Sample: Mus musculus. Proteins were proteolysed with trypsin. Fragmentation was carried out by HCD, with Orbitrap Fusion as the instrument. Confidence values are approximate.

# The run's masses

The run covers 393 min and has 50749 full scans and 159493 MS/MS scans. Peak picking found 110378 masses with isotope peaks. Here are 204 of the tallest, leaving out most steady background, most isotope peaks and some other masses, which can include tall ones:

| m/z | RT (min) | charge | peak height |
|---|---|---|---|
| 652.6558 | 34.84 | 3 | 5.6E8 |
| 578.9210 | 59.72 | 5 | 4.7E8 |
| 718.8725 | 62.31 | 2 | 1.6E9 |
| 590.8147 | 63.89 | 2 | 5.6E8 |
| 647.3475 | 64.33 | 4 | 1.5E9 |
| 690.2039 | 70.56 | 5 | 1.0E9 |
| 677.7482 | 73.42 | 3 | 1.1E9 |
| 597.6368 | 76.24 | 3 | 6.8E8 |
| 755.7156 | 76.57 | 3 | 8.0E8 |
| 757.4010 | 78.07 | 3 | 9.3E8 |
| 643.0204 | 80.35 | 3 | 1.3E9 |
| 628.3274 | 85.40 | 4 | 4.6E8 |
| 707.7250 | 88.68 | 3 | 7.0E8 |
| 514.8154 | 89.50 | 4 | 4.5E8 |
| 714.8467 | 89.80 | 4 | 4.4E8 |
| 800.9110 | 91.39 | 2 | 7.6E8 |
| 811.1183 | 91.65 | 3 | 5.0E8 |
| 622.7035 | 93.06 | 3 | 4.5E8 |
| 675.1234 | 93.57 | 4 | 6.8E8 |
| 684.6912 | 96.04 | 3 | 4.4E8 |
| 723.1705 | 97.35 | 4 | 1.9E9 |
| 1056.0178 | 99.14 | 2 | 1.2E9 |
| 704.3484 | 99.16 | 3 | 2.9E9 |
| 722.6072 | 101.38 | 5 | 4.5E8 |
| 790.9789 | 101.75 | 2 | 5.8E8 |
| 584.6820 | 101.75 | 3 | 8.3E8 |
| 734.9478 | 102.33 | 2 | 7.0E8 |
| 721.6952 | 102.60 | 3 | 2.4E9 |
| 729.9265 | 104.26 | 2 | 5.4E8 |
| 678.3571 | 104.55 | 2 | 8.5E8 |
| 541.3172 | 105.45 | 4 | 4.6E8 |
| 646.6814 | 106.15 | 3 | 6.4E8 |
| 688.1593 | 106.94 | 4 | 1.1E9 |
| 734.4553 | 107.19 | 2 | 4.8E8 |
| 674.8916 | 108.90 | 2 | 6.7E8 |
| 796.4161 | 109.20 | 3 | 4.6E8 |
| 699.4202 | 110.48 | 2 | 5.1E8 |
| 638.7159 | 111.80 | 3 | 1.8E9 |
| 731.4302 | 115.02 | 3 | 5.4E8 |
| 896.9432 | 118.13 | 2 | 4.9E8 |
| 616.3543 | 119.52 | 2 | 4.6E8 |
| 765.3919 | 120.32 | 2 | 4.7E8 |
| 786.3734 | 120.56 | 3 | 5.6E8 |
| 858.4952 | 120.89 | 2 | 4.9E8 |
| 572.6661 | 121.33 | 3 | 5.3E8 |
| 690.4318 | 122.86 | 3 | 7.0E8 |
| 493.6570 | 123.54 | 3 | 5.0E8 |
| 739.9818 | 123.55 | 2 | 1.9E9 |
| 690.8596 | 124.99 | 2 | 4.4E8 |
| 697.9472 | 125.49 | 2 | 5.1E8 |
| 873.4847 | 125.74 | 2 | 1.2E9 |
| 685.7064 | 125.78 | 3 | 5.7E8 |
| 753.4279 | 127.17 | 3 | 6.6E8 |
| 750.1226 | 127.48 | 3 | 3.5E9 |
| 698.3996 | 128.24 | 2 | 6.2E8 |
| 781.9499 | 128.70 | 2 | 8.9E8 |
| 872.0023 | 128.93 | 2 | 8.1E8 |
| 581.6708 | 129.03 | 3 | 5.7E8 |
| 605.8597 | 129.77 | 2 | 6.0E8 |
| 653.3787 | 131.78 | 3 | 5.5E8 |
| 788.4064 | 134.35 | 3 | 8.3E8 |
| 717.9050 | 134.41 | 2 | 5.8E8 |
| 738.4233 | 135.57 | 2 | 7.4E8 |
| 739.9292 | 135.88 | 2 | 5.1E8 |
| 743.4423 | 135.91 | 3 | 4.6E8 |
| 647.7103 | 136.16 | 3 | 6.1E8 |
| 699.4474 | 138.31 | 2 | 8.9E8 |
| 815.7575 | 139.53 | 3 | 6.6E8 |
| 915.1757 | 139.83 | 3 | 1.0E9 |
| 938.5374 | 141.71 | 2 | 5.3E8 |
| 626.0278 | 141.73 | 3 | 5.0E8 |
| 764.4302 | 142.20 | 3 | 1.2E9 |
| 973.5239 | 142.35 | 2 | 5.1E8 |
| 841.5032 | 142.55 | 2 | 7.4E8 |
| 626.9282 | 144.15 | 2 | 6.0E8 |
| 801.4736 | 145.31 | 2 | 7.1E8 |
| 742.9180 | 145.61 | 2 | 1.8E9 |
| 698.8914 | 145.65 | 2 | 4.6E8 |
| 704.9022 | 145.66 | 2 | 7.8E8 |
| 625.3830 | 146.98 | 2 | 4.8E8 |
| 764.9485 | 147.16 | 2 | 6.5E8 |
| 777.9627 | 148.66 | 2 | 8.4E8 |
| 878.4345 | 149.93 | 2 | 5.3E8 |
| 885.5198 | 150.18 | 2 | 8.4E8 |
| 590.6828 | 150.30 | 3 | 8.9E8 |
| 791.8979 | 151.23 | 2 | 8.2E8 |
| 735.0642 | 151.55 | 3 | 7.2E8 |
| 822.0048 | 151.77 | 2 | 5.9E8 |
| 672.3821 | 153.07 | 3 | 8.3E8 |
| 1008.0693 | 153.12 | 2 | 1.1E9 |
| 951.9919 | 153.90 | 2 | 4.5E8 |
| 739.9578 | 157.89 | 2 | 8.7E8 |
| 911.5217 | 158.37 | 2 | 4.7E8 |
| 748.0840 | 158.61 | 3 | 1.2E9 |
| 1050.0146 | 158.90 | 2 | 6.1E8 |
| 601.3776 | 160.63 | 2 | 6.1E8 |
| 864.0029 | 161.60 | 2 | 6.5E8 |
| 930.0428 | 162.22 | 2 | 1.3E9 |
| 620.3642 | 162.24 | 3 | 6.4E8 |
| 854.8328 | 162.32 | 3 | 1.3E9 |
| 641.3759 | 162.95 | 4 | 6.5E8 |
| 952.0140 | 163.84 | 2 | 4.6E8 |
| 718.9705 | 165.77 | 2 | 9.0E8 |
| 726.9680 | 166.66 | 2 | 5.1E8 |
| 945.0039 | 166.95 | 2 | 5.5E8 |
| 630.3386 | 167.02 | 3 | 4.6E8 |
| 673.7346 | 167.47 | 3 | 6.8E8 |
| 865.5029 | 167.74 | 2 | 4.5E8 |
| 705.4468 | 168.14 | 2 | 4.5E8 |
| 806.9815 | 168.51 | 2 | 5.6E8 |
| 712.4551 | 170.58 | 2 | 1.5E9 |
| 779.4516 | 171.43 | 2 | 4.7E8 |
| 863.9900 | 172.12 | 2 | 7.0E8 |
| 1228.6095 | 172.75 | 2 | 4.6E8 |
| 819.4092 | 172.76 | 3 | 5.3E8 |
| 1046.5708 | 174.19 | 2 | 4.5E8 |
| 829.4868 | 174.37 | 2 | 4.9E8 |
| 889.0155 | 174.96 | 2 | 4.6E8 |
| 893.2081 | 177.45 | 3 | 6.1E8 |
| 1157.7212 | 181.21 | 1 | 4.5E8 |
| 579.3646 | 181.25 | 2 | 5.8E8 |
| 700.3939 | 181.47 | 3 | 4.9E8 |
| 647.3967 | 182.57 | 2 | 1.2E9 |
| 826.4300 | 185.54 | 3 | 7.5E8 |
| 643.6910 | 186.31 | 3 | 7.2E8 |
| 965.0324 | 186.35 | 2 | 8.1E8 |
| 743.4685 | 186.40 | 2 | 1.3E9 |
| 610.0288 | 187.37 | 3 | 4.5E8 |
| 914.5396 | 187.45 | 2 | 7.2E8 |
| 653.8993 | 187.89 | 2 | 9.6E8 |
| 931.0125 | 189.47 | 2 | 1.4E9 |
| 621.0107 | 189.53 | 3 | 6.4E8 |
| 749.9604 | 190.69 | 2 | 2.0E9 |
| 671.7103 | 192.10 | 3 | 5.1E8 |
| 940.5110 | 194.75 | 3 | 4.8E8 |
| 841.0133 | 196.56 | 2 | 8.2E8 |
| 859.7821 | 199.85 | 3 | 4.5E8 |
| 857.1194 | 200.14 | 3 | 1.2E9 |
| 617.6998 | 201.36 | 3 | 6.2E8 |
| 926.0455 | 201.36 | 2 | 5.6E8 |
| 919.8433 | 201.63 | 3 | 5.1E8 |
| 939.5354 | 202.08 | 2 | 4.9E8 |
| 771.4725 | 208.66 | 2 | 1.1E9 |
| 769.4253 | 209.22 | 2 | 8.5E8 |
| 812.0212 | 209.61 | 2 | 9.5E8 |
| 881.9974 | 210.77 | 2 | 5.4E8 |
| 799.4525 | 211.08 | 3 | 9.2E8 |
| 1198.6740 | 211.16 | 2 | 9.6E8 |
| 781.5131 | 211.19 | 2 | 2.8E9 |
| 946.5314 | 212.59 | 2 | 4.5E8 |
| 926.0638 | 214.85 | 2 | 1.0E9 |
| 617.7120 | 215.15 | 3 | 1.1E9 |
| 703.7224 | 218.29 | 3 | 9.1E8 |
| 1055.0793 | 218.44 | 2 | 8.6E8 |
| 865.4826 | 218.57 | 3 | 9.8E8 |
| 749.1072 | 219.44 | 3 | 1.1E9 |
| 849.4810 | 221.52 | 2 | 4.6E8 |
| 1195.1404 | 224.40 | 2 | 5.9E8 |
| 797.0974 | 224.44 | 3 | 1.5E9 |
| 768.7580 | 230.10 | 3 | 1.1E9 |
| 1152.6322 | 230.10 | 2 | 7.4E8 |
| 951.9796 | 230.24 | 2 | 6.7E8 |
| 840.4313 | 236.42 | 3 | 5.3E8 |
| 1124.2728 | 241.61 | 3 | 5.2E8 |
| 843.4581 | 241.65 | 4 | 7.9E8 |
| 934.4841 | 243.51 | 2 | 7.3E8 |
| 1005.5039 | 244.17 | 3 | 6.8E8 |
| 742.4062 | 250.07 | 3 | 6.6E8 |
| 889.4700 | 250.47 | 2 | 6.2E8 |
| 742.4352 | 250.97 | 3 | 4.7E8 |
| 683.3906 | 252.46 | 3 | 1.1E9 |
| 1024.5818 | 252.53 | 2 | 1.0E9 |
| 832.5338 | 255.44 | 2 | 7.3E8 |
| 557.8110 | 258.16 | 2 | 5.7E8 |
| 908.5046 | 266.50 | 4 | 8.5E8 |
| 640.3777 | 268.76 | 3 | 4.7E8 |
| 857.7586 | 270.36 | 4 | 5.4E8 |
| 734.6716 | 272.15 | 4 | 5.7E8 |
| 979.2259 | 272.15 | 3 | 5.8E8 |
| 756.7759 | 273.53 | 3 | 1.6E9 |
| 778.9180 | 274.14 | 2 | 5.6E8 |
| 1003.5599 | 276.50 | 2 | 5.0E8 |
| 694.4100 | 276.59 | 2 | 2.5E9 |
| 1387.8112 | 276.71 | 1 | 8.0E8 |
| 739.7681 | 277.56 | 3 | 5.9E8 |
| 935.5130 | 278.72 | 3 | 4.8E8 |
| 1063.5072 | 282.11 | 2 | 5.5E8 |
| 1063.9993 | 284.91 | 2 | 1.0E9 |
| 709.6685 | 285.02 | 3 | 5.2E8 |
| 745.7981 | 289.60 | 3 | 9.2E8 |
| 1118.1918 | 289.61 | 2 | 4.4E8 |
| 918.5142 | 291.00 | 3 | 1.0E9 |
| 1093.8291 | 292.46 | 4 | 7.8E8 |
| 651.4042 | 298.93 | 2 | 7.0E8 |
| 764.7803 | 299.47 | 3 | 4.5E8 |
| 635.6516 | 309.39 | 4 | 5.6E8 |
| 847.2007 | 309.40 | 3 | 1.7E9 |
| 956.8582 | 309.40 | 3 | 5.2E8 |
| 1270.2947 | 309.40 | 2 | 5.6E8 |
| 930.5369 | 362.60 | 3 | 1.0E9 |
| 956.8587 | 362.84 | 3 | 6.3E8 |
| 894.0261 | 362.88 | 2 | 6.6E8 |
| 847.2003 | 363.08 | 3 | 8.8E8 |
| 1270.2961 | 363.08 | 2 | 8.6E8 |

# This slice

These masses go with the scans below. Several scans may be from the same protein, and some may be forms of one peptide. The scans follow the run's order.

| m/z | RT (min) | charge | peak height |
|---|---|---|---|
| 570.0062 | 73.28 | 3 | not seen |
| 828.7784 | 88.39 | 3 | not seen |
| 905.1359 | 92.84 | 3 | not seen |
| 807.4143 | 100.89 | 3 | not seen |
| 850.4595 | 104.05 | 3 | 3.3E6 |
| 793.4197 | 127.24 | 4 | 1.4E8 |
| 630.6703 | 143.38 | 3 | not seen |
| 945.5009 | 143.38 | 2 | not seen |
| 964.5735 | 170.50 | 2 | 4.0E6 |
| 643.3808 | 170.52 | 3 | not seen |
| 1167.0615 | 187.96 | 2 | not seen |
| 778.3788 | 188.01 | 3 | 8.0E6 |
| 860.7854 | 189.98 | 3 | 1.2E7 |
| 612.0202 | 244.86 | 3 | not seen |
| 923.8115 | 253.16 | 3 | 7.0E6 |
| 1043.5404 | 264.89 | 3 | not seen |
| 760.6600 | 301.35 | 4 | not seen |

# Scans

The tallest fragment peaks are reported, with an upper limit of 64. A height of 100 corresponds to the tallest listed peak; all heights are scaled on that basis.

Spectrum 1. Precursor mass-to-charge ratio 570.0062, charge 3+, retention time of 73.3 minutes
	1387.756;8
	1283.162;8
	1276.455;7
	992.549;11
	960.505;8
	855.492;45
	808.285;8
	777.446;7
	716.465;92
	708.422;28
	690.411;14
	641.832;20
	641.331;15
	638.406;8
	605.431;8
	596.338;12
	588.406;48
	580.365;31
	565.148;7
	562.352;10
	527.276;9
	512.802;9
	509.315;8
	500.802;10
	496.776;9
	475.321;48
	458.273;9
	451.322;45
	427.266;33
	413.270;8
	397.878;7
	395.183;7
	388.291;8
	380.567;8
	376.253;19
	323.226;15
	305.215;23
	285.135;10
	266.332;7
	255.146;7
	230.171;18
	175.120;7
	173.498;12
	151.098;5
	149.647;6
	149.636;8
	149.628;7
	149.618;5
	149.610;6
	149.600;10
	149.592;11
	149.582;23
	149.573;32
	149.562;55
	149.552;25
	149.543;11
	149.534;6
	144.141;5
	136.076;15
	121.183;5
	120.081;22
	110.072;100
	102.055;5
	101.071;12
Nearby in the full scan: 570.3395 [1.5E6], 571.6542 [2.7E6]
Best candidate: (+304.21)-AVIQHFQEK(+304.21)
Reliability: 0.99
Protein: Amyloid-beta precursor protein (App, P12023)
Annotation: 110.072 (immonium H) | 716.465 (b4) | 588.406 (b3) | 475.321 (b2) | 855.492 (y4) | 451.322 (y1) | 427.266 (b5++) | 580.365 (y2) | 708.422 (y3) | 305.215 (tag ion) | 120.081 (immonium F) | 376.253 (b1) | 690.411 (y3-H2O) | 101.071 (immonium Q) | 992.549 (y5) | 562.352 (y2-H2O) | 500.802 (b6++) | 285.135 (HF internal) | 496.776 (y5++) | 102.055 (immonium E)

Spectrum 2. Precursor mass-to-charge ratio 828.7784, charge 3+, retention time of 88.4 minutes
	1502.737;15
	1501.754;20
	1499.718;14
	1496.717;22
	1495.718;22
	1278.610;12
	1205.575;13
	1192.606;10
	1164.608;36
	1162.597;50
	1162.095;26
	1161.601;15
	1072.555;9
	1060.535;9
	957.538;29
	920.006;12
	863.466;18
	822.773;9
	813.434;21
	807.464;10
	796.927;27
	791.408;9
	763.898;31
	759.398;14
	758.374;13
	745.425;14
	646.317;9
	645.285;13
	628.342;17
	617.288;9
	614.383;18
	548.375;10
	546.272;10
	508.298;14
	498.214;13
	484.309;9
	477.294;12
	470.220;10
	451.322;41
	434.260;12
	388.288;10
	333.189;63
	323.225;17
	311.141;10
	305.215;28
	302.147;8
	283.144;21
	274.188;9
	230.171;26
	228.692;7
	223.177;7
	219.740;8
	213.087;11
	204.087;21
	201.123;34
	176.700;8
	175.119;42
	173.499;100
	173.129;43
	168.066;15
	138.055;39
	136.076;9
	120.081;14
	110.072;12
Best candidate: (+304.21)-ETK(+304.21)AEDEDVVLTPDGTR as its M+1 isotope
Reliability: 0.99
Protein: Partitioning defective 3 homolog (Pard3, Q99NH2)
Annotation: 333.189 (y3) | 175.119 (y1) | 763.898 (b8++) | 957.538 (y9) | 305.215 (tag ion) | 813.434 (b9++) | 759.398 (y7) | 434.260 (b1) | 646.317 (y6) | 1072.555 (y10) | 484.309 (b3++) | 822.773 (precursor-NH3+++)

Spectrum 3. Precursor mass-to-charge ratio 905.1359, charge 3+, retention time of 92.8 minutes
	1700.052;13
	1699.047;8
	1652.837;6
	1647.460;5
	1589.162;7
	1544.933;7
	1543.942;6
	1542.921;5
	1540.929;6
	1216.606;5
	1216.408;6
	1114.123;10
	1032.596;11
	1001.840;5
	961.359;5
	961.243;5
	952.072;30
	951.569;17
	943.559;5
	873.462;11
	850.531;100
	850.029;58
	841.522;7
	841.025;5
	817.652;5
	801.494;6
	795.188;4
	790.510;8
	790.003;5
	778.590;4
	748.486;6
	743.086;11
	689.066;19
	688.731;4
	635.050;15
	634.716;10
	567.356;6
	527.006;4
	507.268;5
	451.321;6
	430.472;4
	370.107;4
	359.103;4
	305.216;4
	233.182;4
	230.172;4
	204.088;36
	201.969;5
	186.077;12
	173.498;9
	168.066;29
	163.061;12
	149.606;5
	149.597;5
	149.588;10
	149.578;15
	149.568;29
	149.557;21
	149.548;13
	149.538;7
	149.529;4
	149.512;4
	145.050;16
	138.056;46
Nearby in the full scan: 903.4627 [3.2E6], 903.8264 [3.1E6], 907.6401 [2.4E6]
Best candidate: unknown

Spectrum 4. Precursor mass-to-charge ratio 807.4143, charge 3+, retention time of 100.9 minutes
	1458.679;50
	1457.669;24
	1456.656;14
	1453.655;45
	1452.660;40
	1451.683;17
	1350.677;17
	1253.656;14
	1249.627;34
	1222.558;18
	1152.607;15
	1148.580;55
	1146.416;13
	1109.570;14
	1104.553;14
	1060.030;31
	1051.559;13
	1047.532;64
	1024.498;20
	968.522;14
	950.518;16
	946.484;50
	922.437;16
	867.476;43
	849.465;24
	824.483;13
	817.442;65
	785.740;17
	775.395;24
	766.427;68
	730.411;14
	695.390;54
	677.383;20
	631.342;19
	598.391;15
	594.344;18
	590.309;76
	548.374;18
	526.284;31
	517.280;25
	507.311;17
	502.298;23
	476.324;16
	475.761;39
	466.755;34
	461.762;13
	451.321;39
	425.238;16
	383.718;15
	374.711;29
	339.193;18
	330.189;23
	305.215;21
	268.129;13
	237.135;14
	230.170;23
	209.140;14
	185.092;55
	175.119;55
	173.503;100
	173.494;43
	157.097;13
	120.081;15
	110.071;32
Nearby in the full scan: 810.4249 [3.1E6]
Best candidate: (+304.21)-TTSTATTTTTTTESVEEVVR as its M+1 isotope
Reliability: 0.99
Protein: Amyloid-beta precursor protein (App, P12023)
Annotation: 766.427 (b5) | 817.442 (y7) | 1047.532 (y9) | 175.119 (y1) | 1148.580 (y10) | 695.390 (b4) | 946.484 (y8) | 867.476 (b6) | 1249.627 (y11) | 849.465 (b6-H2O) | 502.298 (y4) | 305.215 (tag ion) | 677.383 (b4-H2O) | 631.342 (y5) | 594.344 (b3) | 507.311 (b2) | 1350.677 (y12) | 950.518 (b7-H2O) | 1152.607 (b9-H2O) | 730.411 (y6) | 968.522 (b7) | 1253.656 (b10-H2O) | 1051.559 (b8-H2O)

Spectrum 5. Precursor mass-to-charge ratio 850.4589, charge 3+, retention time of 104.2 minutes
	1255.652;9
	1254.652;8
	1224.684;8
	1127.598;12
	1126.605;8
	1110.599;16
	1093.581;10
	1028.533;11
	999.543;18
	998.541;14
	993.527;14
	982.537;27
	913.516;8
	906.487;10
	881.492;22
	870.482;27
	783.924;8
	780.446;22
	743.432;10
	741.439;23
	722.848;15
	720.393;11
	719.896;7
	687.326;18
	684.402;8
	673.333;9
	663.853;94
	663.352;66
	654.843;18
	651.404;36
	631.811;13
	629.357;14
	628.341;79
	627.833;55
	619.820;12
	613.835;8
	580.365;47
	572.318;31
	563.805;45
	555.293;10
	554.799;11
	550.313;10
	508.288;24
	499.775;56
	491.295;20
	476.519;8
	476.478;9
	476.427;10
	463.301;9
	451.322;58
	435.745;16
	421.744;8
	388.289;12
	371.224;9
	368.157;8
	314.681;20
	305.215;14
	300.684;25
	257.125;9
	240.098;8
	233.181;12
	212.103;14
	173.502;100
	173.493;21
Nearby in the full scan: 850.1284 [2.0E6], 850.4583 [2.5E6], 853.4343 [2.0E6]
Best candidate: not identified

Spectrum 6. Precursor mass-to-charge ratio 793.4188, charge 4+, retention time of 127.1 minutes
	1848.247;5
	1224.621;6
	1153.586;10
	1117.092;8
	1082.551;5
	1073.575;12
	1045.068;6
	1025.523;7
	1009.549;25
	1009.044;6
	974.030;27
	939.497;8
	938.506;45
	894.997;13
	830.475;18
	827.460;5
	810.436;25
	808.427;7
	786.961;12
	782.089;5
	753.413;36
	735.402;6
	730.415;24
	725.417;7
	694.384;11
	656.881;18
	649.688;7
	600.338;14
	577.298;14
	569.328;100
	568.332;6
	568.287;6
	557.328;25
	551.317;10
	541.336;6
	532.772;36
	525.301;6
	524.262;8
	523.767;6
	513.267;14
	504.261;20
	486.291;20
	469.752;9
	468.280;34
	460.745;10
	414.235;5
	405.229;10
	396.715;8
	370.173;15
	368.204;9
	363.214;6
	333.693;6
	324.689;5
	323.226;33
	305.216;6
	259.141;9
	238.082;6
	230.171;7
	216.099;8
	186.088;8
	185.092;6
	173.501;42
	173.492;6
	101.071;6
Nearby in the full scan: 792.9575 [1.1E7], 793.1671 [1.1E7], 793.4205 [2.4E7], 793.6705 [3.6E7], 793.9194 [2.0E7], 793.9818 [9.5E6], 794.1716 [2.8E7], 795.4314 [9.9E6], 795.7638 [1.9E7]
Best candidate: (+304.21)-IQHMHMAATLIEAM(+15.99)FK(+304.21)M(+15.99)RQSR
Reliability: 0.60
Protein: Abnormal spindle-like microcephaly-associated protein homolog (Aspm, Q8CJ27), if the peptide is right
Annotation: 532.772 (b6-H2O++) | 974.030 (y13++) | 1009.549 (y14++) | 577.298 (b7++) | 1153.586 (b7) | 649.688 (y13+++) | 1045.068 (y15++) | 305.216 (tag ion) | 333.693 (b3-NH3++) | 568.287 (b7-H2O++) | 1224.621 (b8) | 101.071 (immonium Q) | 1082.551 (b6)

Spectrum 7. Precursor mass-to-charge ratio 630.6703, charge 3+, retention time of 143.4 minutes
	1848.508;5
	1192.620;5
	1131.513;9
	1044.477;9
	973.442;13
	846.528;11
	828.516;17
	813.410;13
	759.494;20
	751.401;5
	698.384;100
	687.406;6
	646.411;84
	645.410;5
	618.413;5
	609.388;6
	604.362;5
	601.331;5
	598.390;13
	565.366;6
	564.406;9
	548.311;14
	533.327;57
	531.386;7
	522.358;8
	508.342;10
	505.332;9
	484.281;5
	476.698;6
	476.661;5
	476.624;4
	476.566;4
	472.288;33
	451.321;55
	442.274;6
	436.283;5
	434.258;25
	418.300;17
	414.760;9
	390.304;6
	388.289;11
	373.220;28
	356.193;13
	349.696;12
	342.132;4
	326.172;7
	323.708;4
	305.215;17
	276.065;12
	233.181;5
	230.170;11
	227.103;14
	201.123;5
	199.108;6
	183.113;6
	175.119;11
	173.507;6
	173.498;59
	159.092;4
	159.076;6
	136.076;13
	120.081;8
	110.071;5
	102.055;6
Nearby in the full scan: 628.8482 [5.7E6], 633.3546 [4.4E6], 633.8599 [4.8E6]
Best candidate: (+304.21)-EVLLSAC(+57.02)DPEVPTR
Reliability: 0.99
Protein: Transport and Golgi organization protein 6 homolog (Tango6, Q8C3S2)
Annotation: 698.384 (y6) | 646.411 (b3) | 533.327 (b2) | 472.288 (y4) | 373.220 (y3) | 434.258 (b1) | 759.494 (b4) | 305.215 (tag ion) | 828.516 (b5-H2O) | 227.103 (PE internal) | 973.442 (y8) | 356.193 (y3-NH3) | 813.410 (y7) | 349.696 (y6++) | 276.065 (C(+57.02)D internal) | 846.528 (b5) | 175.119 (y1) | 1131.513 (y10) | 1044.477 (y9) | 505.332 (a2) | 326.172 (PEV internal) | 199.108 (PT internal) | 183.113 (LS-H2O internal) | 159.076 (SA internal) | 102.055 (immonium E) | 601.331 (y5) | 618.413 (a3) | 1192.620 (b8) | 201.123 (LS internal) | 342.132 (DPE internal)

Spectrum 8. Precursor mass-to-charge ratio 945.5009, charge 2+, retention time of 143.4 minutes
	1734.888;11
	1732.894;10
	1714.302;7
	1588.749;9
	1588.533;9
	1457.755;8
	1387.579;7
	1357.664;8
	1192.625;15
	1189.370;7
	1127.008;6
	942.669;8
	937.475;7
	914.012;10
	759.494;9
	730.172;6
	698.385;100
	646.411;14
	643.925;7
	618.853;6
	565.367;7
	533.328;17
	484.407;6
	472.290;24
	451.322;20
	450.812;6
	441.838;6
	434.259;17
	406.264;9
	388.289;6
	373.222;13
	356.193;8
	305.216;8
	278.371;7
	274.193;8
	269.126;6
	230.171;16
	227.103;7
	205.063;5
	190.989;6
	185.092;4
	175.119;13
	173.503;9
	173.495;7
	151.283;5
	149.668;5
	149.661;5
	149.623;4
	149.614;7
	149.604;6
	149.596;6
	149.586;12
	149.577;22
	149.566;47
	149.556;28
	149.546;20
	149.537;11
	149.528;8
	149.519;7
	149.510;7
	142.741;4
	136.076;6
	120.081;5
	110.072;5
Same neutral mass as scan 7, in a different charge state and at about the same time. Shared peaks include that scan's b2, b3, b4, b8, y1, y3, y4 and y6.
Best candidate: (+304.21)-EVLLSAC(+57.02)DPEVPTR
Reliability: 0.99
Protein: Transport and Golgi organization protein 6 homolog (Tango6, Q8C3S2)
Annotation: 698.385 (y6) | 472.290 (y4) | 533.328 (b2) | 434.259 (b1) | 1192.625 (b8) | 646.411 (b3) | 175.119 (y1) | 373.222 (y3) | 406.264 (a1) | 759.494 (b4) | 305.216 (tag ion) | 356.193 (y3-NH3)

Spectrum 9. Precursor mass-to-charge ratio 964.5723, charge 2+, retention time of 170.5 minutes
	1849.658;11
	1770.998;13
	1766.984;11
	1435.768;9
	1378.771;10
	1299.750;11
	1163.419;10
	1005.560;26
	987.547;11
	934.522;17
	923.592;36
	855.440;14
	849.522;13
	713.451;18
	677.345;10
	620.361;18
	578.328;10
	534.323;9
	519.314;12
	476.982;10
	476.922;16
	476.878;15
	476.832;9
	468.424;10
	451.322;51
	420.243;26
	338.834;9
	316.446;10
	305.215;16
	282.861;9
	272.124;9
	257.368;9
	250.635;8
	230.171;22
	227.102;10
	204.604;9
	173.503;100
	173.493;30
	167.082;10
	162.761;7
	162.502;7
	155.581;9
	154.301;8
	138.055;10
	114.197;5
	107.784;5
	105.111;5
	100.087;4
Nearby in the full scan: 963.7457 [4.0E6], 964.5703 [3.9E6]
Best candidate: (+304.21)-DVTIGGSAPIYVK(+304.21)
Reliability: 0.99
Protein: Partitioning defective 3 homolog (Pard3, Q99NH2)
Annotation: 451.322 (y1) | 923.592 (y5) | 1005.560 (b8) | 420.243 (b1) | 620.361 (b3) | 713.451 (y3) | 934.522 (b7) | 305.215 (tag ion) | 519.314 (b2) | 987.547 (b8-H2O) | 1378.771 (b11)

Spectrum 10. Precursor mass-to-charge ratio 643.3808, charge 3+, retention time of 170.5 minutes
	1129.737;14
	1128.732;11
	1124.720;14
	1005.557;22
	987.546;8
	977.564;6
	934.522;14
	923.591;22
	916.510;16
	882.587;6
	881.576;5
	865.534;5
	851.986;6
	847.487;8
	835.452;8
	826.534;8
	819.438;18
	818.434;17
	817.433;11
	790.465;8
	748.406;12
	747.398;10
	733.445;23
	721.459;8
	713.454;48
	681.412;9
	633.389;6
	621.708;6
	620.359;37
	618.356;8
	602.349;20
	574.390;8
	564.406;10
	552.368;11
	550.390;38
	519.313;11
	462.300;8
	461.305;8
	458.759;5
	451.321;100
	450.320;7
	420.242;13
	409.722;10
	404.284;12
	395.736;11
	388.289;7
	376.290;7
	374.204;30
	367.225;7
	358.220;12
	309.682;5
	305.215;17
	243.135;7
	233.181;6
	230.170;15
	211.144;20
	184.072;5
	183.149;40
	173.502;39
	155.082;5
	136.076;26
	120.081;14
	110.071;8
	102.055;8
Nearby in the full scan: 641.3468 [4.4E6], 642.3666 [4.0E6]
Same neutral mass as scan 9, at another charge and at about the same time. Recurring here: that scan's b1, b2, b3, b7, b8, y1, y3 and y5.
Best candidate: (+304.21)-DVTIGGSAPIYVK(+304.21)
Reliability: 0.99
Protein: Partitioning defective 3 homolog (Pard3, Q99NH2)
Annotation: 451.321 (y1) | 713.454 (y3) | 183.149 (PI-CO internal) | 550.390 (y2) | 620.359 (b3) | 136.076 (immonium Y) | 733.445 (b4) | 923.591 (y5) | 1005.557 (b8) | 211.144 (PI internal) | 602.349 (b3-H2O) | 305.215 (tag ion) | 916.510 (b7-H2O) | 934.522 (b7) | 420.242 (b1) | 519.313 (b2) | 790.465 (b5) | 462.300 (y5++) | 826.534 (y4) | 987.546 (b8-H2O) | 847.487 (b6) | 977.564 (a8)
Another precursor seems to contribute: (+304.21)-NAQEALEAIETK(+304.21) (3+, m/z 642.37): 552.368 (y2) | 618.356 (b3) | 681.412 (y3) | 747.398 (b4) | 818.434 (b5) | 865.534 (y5)

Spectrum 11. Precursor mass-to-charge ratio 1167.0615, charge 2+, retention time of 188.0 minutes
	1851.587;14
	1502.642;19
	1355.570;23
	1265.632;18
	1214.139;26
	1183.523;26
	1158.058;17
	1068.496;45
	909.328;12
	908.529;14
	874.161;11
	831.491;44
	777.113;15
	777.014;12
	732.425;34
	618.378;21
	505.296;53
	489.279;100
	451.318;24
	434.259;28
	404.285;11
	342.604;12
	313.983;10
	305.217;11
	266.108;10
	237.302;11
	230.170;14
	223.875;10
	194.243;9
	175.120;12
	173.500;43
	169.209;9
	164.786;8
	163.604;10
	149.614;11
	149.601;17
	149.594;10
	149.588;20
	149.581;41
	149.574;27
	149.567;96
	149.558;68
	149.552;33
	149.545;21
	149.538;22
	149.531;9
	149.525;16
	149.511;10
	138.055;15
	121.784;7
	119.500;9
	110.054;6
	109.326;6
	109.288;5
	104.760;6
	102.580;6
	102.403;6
Best candidate: (+304.21)-EALNVFGDDYATEDGTGVR
Reliability: 0.99
Protein: UDP-glucose 4-epimerase (Gale, Q8R059)
Annotation: 489.279 (y5) | 505.296 (b2) | 1068.496 (y10) | 831.491 (b5) | 732.425 (b4) | 434.259 (b1) | 1183.523 (y11) | 1355.570 (y13) | 618.378 (b3) | 1502.642 (y14) | 1265.632 (b9) | 1158.058 (precursor-H2O++) | 175.120 (y1) | 305.217 (tag ion)

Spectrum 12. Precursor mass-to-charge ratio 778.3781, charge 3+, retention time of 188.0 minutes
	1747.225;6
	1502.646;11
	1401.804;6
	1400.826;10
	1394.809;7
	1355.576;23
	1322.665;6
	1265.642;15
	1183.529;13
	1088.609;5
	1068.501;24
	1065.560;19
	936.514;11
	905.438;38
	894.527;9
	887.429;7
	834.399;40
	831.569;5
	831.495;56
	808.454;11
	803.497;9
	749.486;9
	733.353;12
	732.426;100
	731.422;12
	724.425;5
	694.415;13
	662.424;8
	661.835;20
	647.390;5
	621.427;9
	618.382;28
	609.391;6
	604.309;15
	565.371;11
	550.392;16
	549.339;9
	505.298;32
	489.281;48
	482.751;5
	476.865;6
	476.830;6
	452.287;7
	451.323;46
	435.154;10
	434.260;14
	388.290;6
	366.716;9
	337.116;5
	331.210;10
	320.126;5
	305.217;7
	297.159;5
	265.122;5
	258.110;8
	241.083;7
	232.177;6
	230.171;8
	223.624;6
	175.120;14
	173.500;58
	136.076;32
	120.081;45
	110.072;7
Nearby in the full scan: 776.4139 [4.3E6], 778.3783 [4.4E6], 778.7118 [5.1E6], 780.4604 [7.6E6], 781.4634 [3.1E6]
Same neutral mass as scan 11, at another charge and at about the same time. Shared peaks include scan 11's b5, b9, y1, y5, y10, y11, y13 and y14.
Best candidate: (+304.21)-EALNVFGDDYATEDGTGVR
Reliability: 0.99
Protein: UDP-glucose 4-epimerase (Gale, Q8R059)
Annotation: 732.426 (b4) | 831.495 (b5) | 489.281 (y5) | 120.081 (immonium F) | 834.399 (y8) | 905.438 (y9) | 136.076 (immonium Y) | 505.298 (b2) | 618.382 (b3) | 1068.501 (y10) | 1355.576 (y13) | 1265.642 (b9) | 604.309 (y6) | 434.260 (b1) | 175.120 (y1) | 1183.529 (y11) | 733.353 (y7) | 1502.646 (y14) | 331.210 (y3) | 435.154 (FGDD internal) | 803.497 (a5) | 305.217 (tag ion) | 887.429 (y9-H2O) | 320.126 (FGD internal)

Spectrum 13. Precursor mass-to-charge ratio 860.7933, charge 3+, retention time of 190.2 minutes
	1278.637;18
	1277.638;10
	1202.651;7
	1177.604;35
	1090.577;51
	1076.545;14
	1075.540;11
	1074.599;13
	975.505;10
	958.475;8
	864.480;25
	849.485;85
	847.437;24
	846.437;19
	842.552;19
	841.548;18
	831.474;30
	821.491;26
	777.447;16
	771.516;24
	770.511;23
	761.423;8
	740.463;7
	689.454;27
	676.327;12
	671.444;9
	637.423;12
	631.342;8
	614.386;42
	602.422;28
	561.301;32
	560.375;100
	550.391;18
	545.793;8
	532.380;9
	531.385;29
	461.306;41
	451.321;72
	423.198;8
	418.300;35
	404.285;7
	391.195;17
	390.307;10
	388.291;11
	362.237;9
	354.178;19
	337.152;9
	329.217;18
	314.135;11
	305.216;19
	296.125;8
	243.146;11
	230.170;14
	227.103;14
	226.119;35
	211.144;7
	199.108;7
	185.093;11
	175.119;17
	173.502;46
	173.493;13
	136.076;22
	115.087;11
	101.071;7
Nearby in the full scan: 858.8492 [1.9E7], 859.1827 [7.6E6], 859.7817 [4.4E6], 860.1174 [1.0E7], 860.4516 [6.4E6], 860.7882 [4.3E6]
Best candidate: (+304.21)-ILASC(+57.02)PQQSLSPESYYK(+304.21) as its M+1 isotope
Reliability: 0.99
Protein: Transport and Golgi organization protein 6 homolog (Tango6, Q8C3S2)
Annotation: 849.485 (b5) | 451.321 (y1) | 1090.577 (y6) | 614.386 (y2) | 1177.604 (y7) | 226.119 (PQ internal) | 418.300 (b1) | 831.474 (b5-H2O) | 531.385 (b2) | 602.422 (b3) | 689.454 (b4) | 821.491 (a5) | 864.480 (y4) | 136.076 (immonium Y) | 305.216 (tag ion) | 354.178 (PQQ internal) | 777.447 (y3) | 227.103 (PE internal) | 1074.599 (b7) | 185.093 (SP internal) | 314.135 (SPE internal) | 975.505 (y5-H2O) | 390.307 (a1) | 671.444 (b4-H2O) | 545.793 (y6++) | 296.125 (SPE-H2O internal) | 101.071 (immonium Q) | 199.108 (PE-CO internal) | 1202.651 (b8)

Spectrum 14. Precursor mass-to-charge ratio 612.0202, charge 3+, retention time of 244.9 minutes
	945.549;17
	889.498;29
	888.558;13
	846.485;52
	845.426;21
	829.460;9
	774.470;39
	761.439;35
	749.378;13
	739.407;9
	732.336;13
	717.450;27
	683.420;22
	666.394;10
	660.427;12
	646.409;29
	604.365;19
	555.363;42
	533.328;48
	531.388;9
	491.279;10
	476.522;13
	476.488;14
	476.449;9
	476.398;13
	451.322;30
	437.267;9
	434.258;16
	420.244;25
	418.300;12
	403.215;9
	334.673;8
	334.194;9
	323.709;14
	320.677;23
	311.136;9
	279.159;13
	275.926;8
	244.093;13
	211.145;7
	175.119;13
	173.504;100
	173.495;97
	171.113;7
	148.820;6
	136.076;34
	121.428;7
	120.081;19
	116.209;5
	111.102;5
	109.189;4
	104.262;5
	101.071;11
Best candidate: (+304.21)-DILDQVYQPLAVR
Reliability: 0.99
Protein: Transport and Golgi organization protein 6 homolog (Tango6, Q8C3S2)
Annotation: 846.485 (y7) | 533.328 (b2) | 555.363 (y5) | 761.439 (b4) | 136.076 (immonium Y) | 889.498 (b5) | 646.409 (b3) | 420.244 (b1) | 683.420 (y6) | 945.549 (y8) | 175.119 (y1) | 101.071 (immonium Q) | 666.394 (y6-NH3) | 829.460 (y7-NH3)

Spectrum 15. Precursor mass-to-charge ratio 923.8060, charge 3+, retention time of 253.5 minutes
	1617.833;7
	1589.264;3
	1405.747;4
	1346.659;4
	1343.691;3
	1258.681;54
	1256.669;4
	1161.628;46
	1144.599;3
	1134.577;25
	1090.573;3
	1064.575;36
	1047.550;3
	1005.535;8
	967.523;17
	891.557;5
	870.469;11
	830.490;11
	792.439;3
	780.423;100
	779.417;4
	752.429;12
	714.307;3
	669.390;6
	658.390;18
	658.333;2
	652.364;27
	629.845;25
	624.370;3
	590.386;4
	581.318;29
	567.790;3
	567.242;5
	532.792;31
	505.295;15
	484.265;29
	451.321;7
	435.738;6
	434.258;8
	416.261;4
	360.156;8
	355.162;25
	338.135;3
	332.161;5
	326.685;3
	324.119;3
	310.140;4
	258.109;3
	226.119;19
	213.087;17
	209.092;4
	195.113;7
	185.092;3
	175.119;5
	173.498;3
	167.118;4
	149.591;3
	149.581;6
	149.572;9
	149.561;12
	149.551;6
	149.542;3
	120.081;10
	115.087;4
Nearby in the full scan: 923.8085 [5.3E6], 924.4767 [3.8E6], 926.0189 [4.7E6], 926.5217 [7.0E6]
Best candidate: (+304.21)-ATISDSADC(+57.02)SLSPDVDPVLAFQR as its M+1 isotope
Reliability: 0.40
Other possibilities: (+304.21)-GPHPPSGLLGHGPQEMRGPQEMR 0.20
Different peptides fit this precursor.
Protein: Partitioning defective 3 homolog (Pard3, Q99NH2), if the peptide is right
Annotation, taking the likeliest candidate: 830.490 (y7) | 120.081 (immonium F) | 175.119 (y1) | 590.386 (b3) | 1256.669 (y11) | 1343.691 (y12) | 792.439 (b5)

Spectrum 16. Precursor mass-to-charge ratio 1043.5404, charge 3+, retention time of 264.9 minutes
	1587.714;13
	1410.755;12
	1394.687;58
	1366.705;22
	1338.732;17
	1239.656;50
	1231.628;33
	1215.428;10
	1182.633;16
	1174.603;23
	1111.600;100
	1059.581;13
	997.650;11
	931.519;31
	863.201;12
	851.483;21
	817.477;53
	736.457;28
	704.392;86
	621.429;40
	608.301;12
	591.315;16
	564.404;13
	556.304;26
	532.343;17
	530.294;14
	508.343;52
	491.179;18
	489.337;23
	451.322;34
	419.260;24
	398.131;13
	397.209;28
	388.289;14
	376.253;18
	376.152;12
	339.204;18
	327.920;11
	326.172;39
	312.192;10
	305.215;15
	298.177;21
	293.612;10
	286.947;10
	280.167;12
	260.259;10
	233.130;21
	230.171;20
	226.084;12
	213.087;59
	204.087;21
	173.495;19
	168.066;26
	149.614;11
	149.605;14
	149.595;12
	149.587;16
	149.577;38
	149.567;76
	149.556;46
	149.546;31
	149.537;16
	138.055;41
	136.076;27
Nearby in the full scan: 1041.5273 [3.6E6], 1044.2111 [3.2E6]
Best candidate: (+304.21)-NIGDINQDGYPDIAVGAPYDDLGK(+304.21)
Reliability: 0.99
Protein: Integrin alpha-6 (Itga6, Q61739)
Annotation: 1111.600 (y7) | 704.392 (b4) | 213.087 (PD internal) | 1394.687 (b10) | 817.477 (b5) | 508.343 (y2) | 1239.656 (y9) | 621.429 (y3) | 326.172 (PDI internal) | 451.322 (y1) | 1231.628 (b9) | 931.519 (b6) | 397.209 (PDIA internal) | 736.457 (y4) | 136.076 (immonium Y) | 556.304 (y7++) | 419.260 (b1) | 1174.603 (b8) | 1366.705 (a10) | 851.483 (y5) | 491.179 (PYDD internal) | 532.343 (b2) | 1338.732 (y10) | 1182.633 (y8) | 305.215 (tag ion) | 1059.581 (b7) | 376.152 (YPD internal)

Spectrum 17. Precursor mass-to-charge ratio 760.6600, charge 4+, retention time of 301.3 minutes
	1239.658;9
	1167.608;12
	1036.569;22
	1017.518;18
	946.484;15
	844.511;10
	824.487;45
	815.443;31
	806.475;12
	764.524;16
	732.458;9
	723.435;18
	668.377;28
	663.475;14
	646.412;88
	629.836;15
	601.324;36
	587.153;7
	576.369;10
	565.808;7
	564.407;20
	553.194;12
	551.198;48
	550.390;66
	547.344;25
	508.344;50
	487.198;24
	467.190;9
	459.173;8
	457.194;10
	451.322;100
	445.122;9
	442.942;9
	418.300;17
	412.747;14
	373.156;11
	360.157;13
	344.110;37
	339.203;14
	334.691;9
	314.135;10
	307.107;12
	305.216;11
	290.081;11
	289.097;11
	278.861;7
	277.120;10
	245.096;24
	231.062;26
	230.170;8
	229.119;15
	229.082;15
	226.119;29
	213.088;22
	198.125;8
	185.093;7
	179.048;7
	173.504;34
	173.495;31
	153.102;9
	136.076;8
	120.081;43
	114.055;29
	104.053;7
Best candidate: (+304.21)-LEVPTDGNAGLLAEPQIAMFC(+57.02)GK(+304.21)
Reliability: 0.99
Protein: Amyloid-beta precursor protein (App, P12023)
Annotation: 451.322 (y1) | 646.412 (b3) | 508.344 (y2) | 120.081 (immonium F) | 815.443 (y4) | 668.377 (y3) | 547.344 (b2) | 1017.518 (y6) | 418.300 (b1) | 629.836 (y8++) | 946.484 (y5) | 339.203 (PQI internal) | 305.216 (tag ion) | 844.511 (b5) | 314.135 (PTD internal) | 334.691 (y3++) | 104.053 (immonium M) | 565.808 (y7++)

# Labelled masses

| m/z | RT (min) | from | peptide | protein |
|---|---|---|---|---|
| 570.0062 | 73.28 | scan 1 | (+304.21)-AVIQHFQEK(+304.21) | App |
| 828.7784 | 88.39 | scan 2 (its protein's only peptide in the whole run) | (+304.21)-ETK(+304.21)AEDEDVVLTPDGTR as its M+1 isotope | Pard3 (rests on one peptide) |
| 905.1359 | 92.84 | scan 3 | not assigned | - |
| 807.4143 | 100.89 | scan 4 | (+304.21)-TTSTATTTTTTTESVEEVVR as its M+1 isotope | App |
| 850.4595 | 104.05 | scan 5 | not assigned | - |
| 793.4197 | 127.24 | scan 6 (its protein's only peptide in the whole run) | (+304.21)-IQHMHMAATLIEAM(+15.99)FK(+304.21)M(+15.99)RQSR (uncertain) | Aspm, if the peptide is right (rests on one peptide) |
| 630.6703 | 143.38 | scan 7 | (+304.21)-EVLLSAC(+57.02)DPEVPTR | Tango6 |
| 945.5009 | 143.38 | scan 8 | (+304.21)-EVLLSAC(+57.02)DPEVPTR | Tango6 |
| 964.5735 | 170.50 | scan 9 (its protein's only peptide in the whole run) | (+304.21)-DVTIGGSAPIYVK(+304.21) | Pard3 (rests on one peptide) |
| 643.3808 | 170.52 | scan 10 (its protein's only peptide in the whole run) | (+304.21)-DVTIGGSAPIYVK(+304.21) | Pard3 (rests on one peptide) |
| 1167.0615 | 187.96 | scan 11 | (+304.21)-EALNVFGDDYATEDGTGVR | Gale |
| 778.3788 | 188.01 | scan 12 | (+304.21)-EALNVFGDDYATEDGTGVR | Gale |
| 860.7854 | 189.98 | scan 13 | (+304.21)-ILASC(+57.02)PQQSLSPESYYK(+304.21) as its M+1 isotope | Tango6 |
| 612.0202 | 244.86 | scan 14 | (+304.21)-DILDQVYQPLAVR | Tango6 |
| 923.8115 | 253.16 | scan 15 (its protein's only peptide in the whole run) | (+304.21)-ATISDSADC(+57.02)SLSPDVDPVLAFQR as its M+1 isotope (only a guess) | Pard3, if the peptide is right (rests on one peptide) |
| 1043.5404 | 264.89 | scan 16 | (+304.21)-NIGDINQDGYPDIAVGAPYDDLGK(+304.21) | Itga6 |
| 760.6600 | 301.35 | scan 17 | (+304.21)-LEVPTDGNAGLLAEPQIAMFC(+57.02)GK(+304.21) | App |

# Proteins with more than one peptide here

- Scans 1, 4 and 17: 3 peptides of Amyloid-beta precursor protein (App, P12023). These scans cover residues 18-40, 269-288 and 430-438 of its 770 residues.
- Scans 2, 9 and 10: 2 peptides of Partitioning defective 3 homolog (Pard3, Q99NH2). These scans cover residues 479-491 and 568-584 of its 1333 residues. Scan 15 may belong here too.
- Scans 7, 8, 13 and 14: 3 peptides of Transport and Golgi organization protein 6 homolog (Tango6, Q8C3S2). These scans cover residues 264-276, 361-377 and 826-839 of its 1079 residues.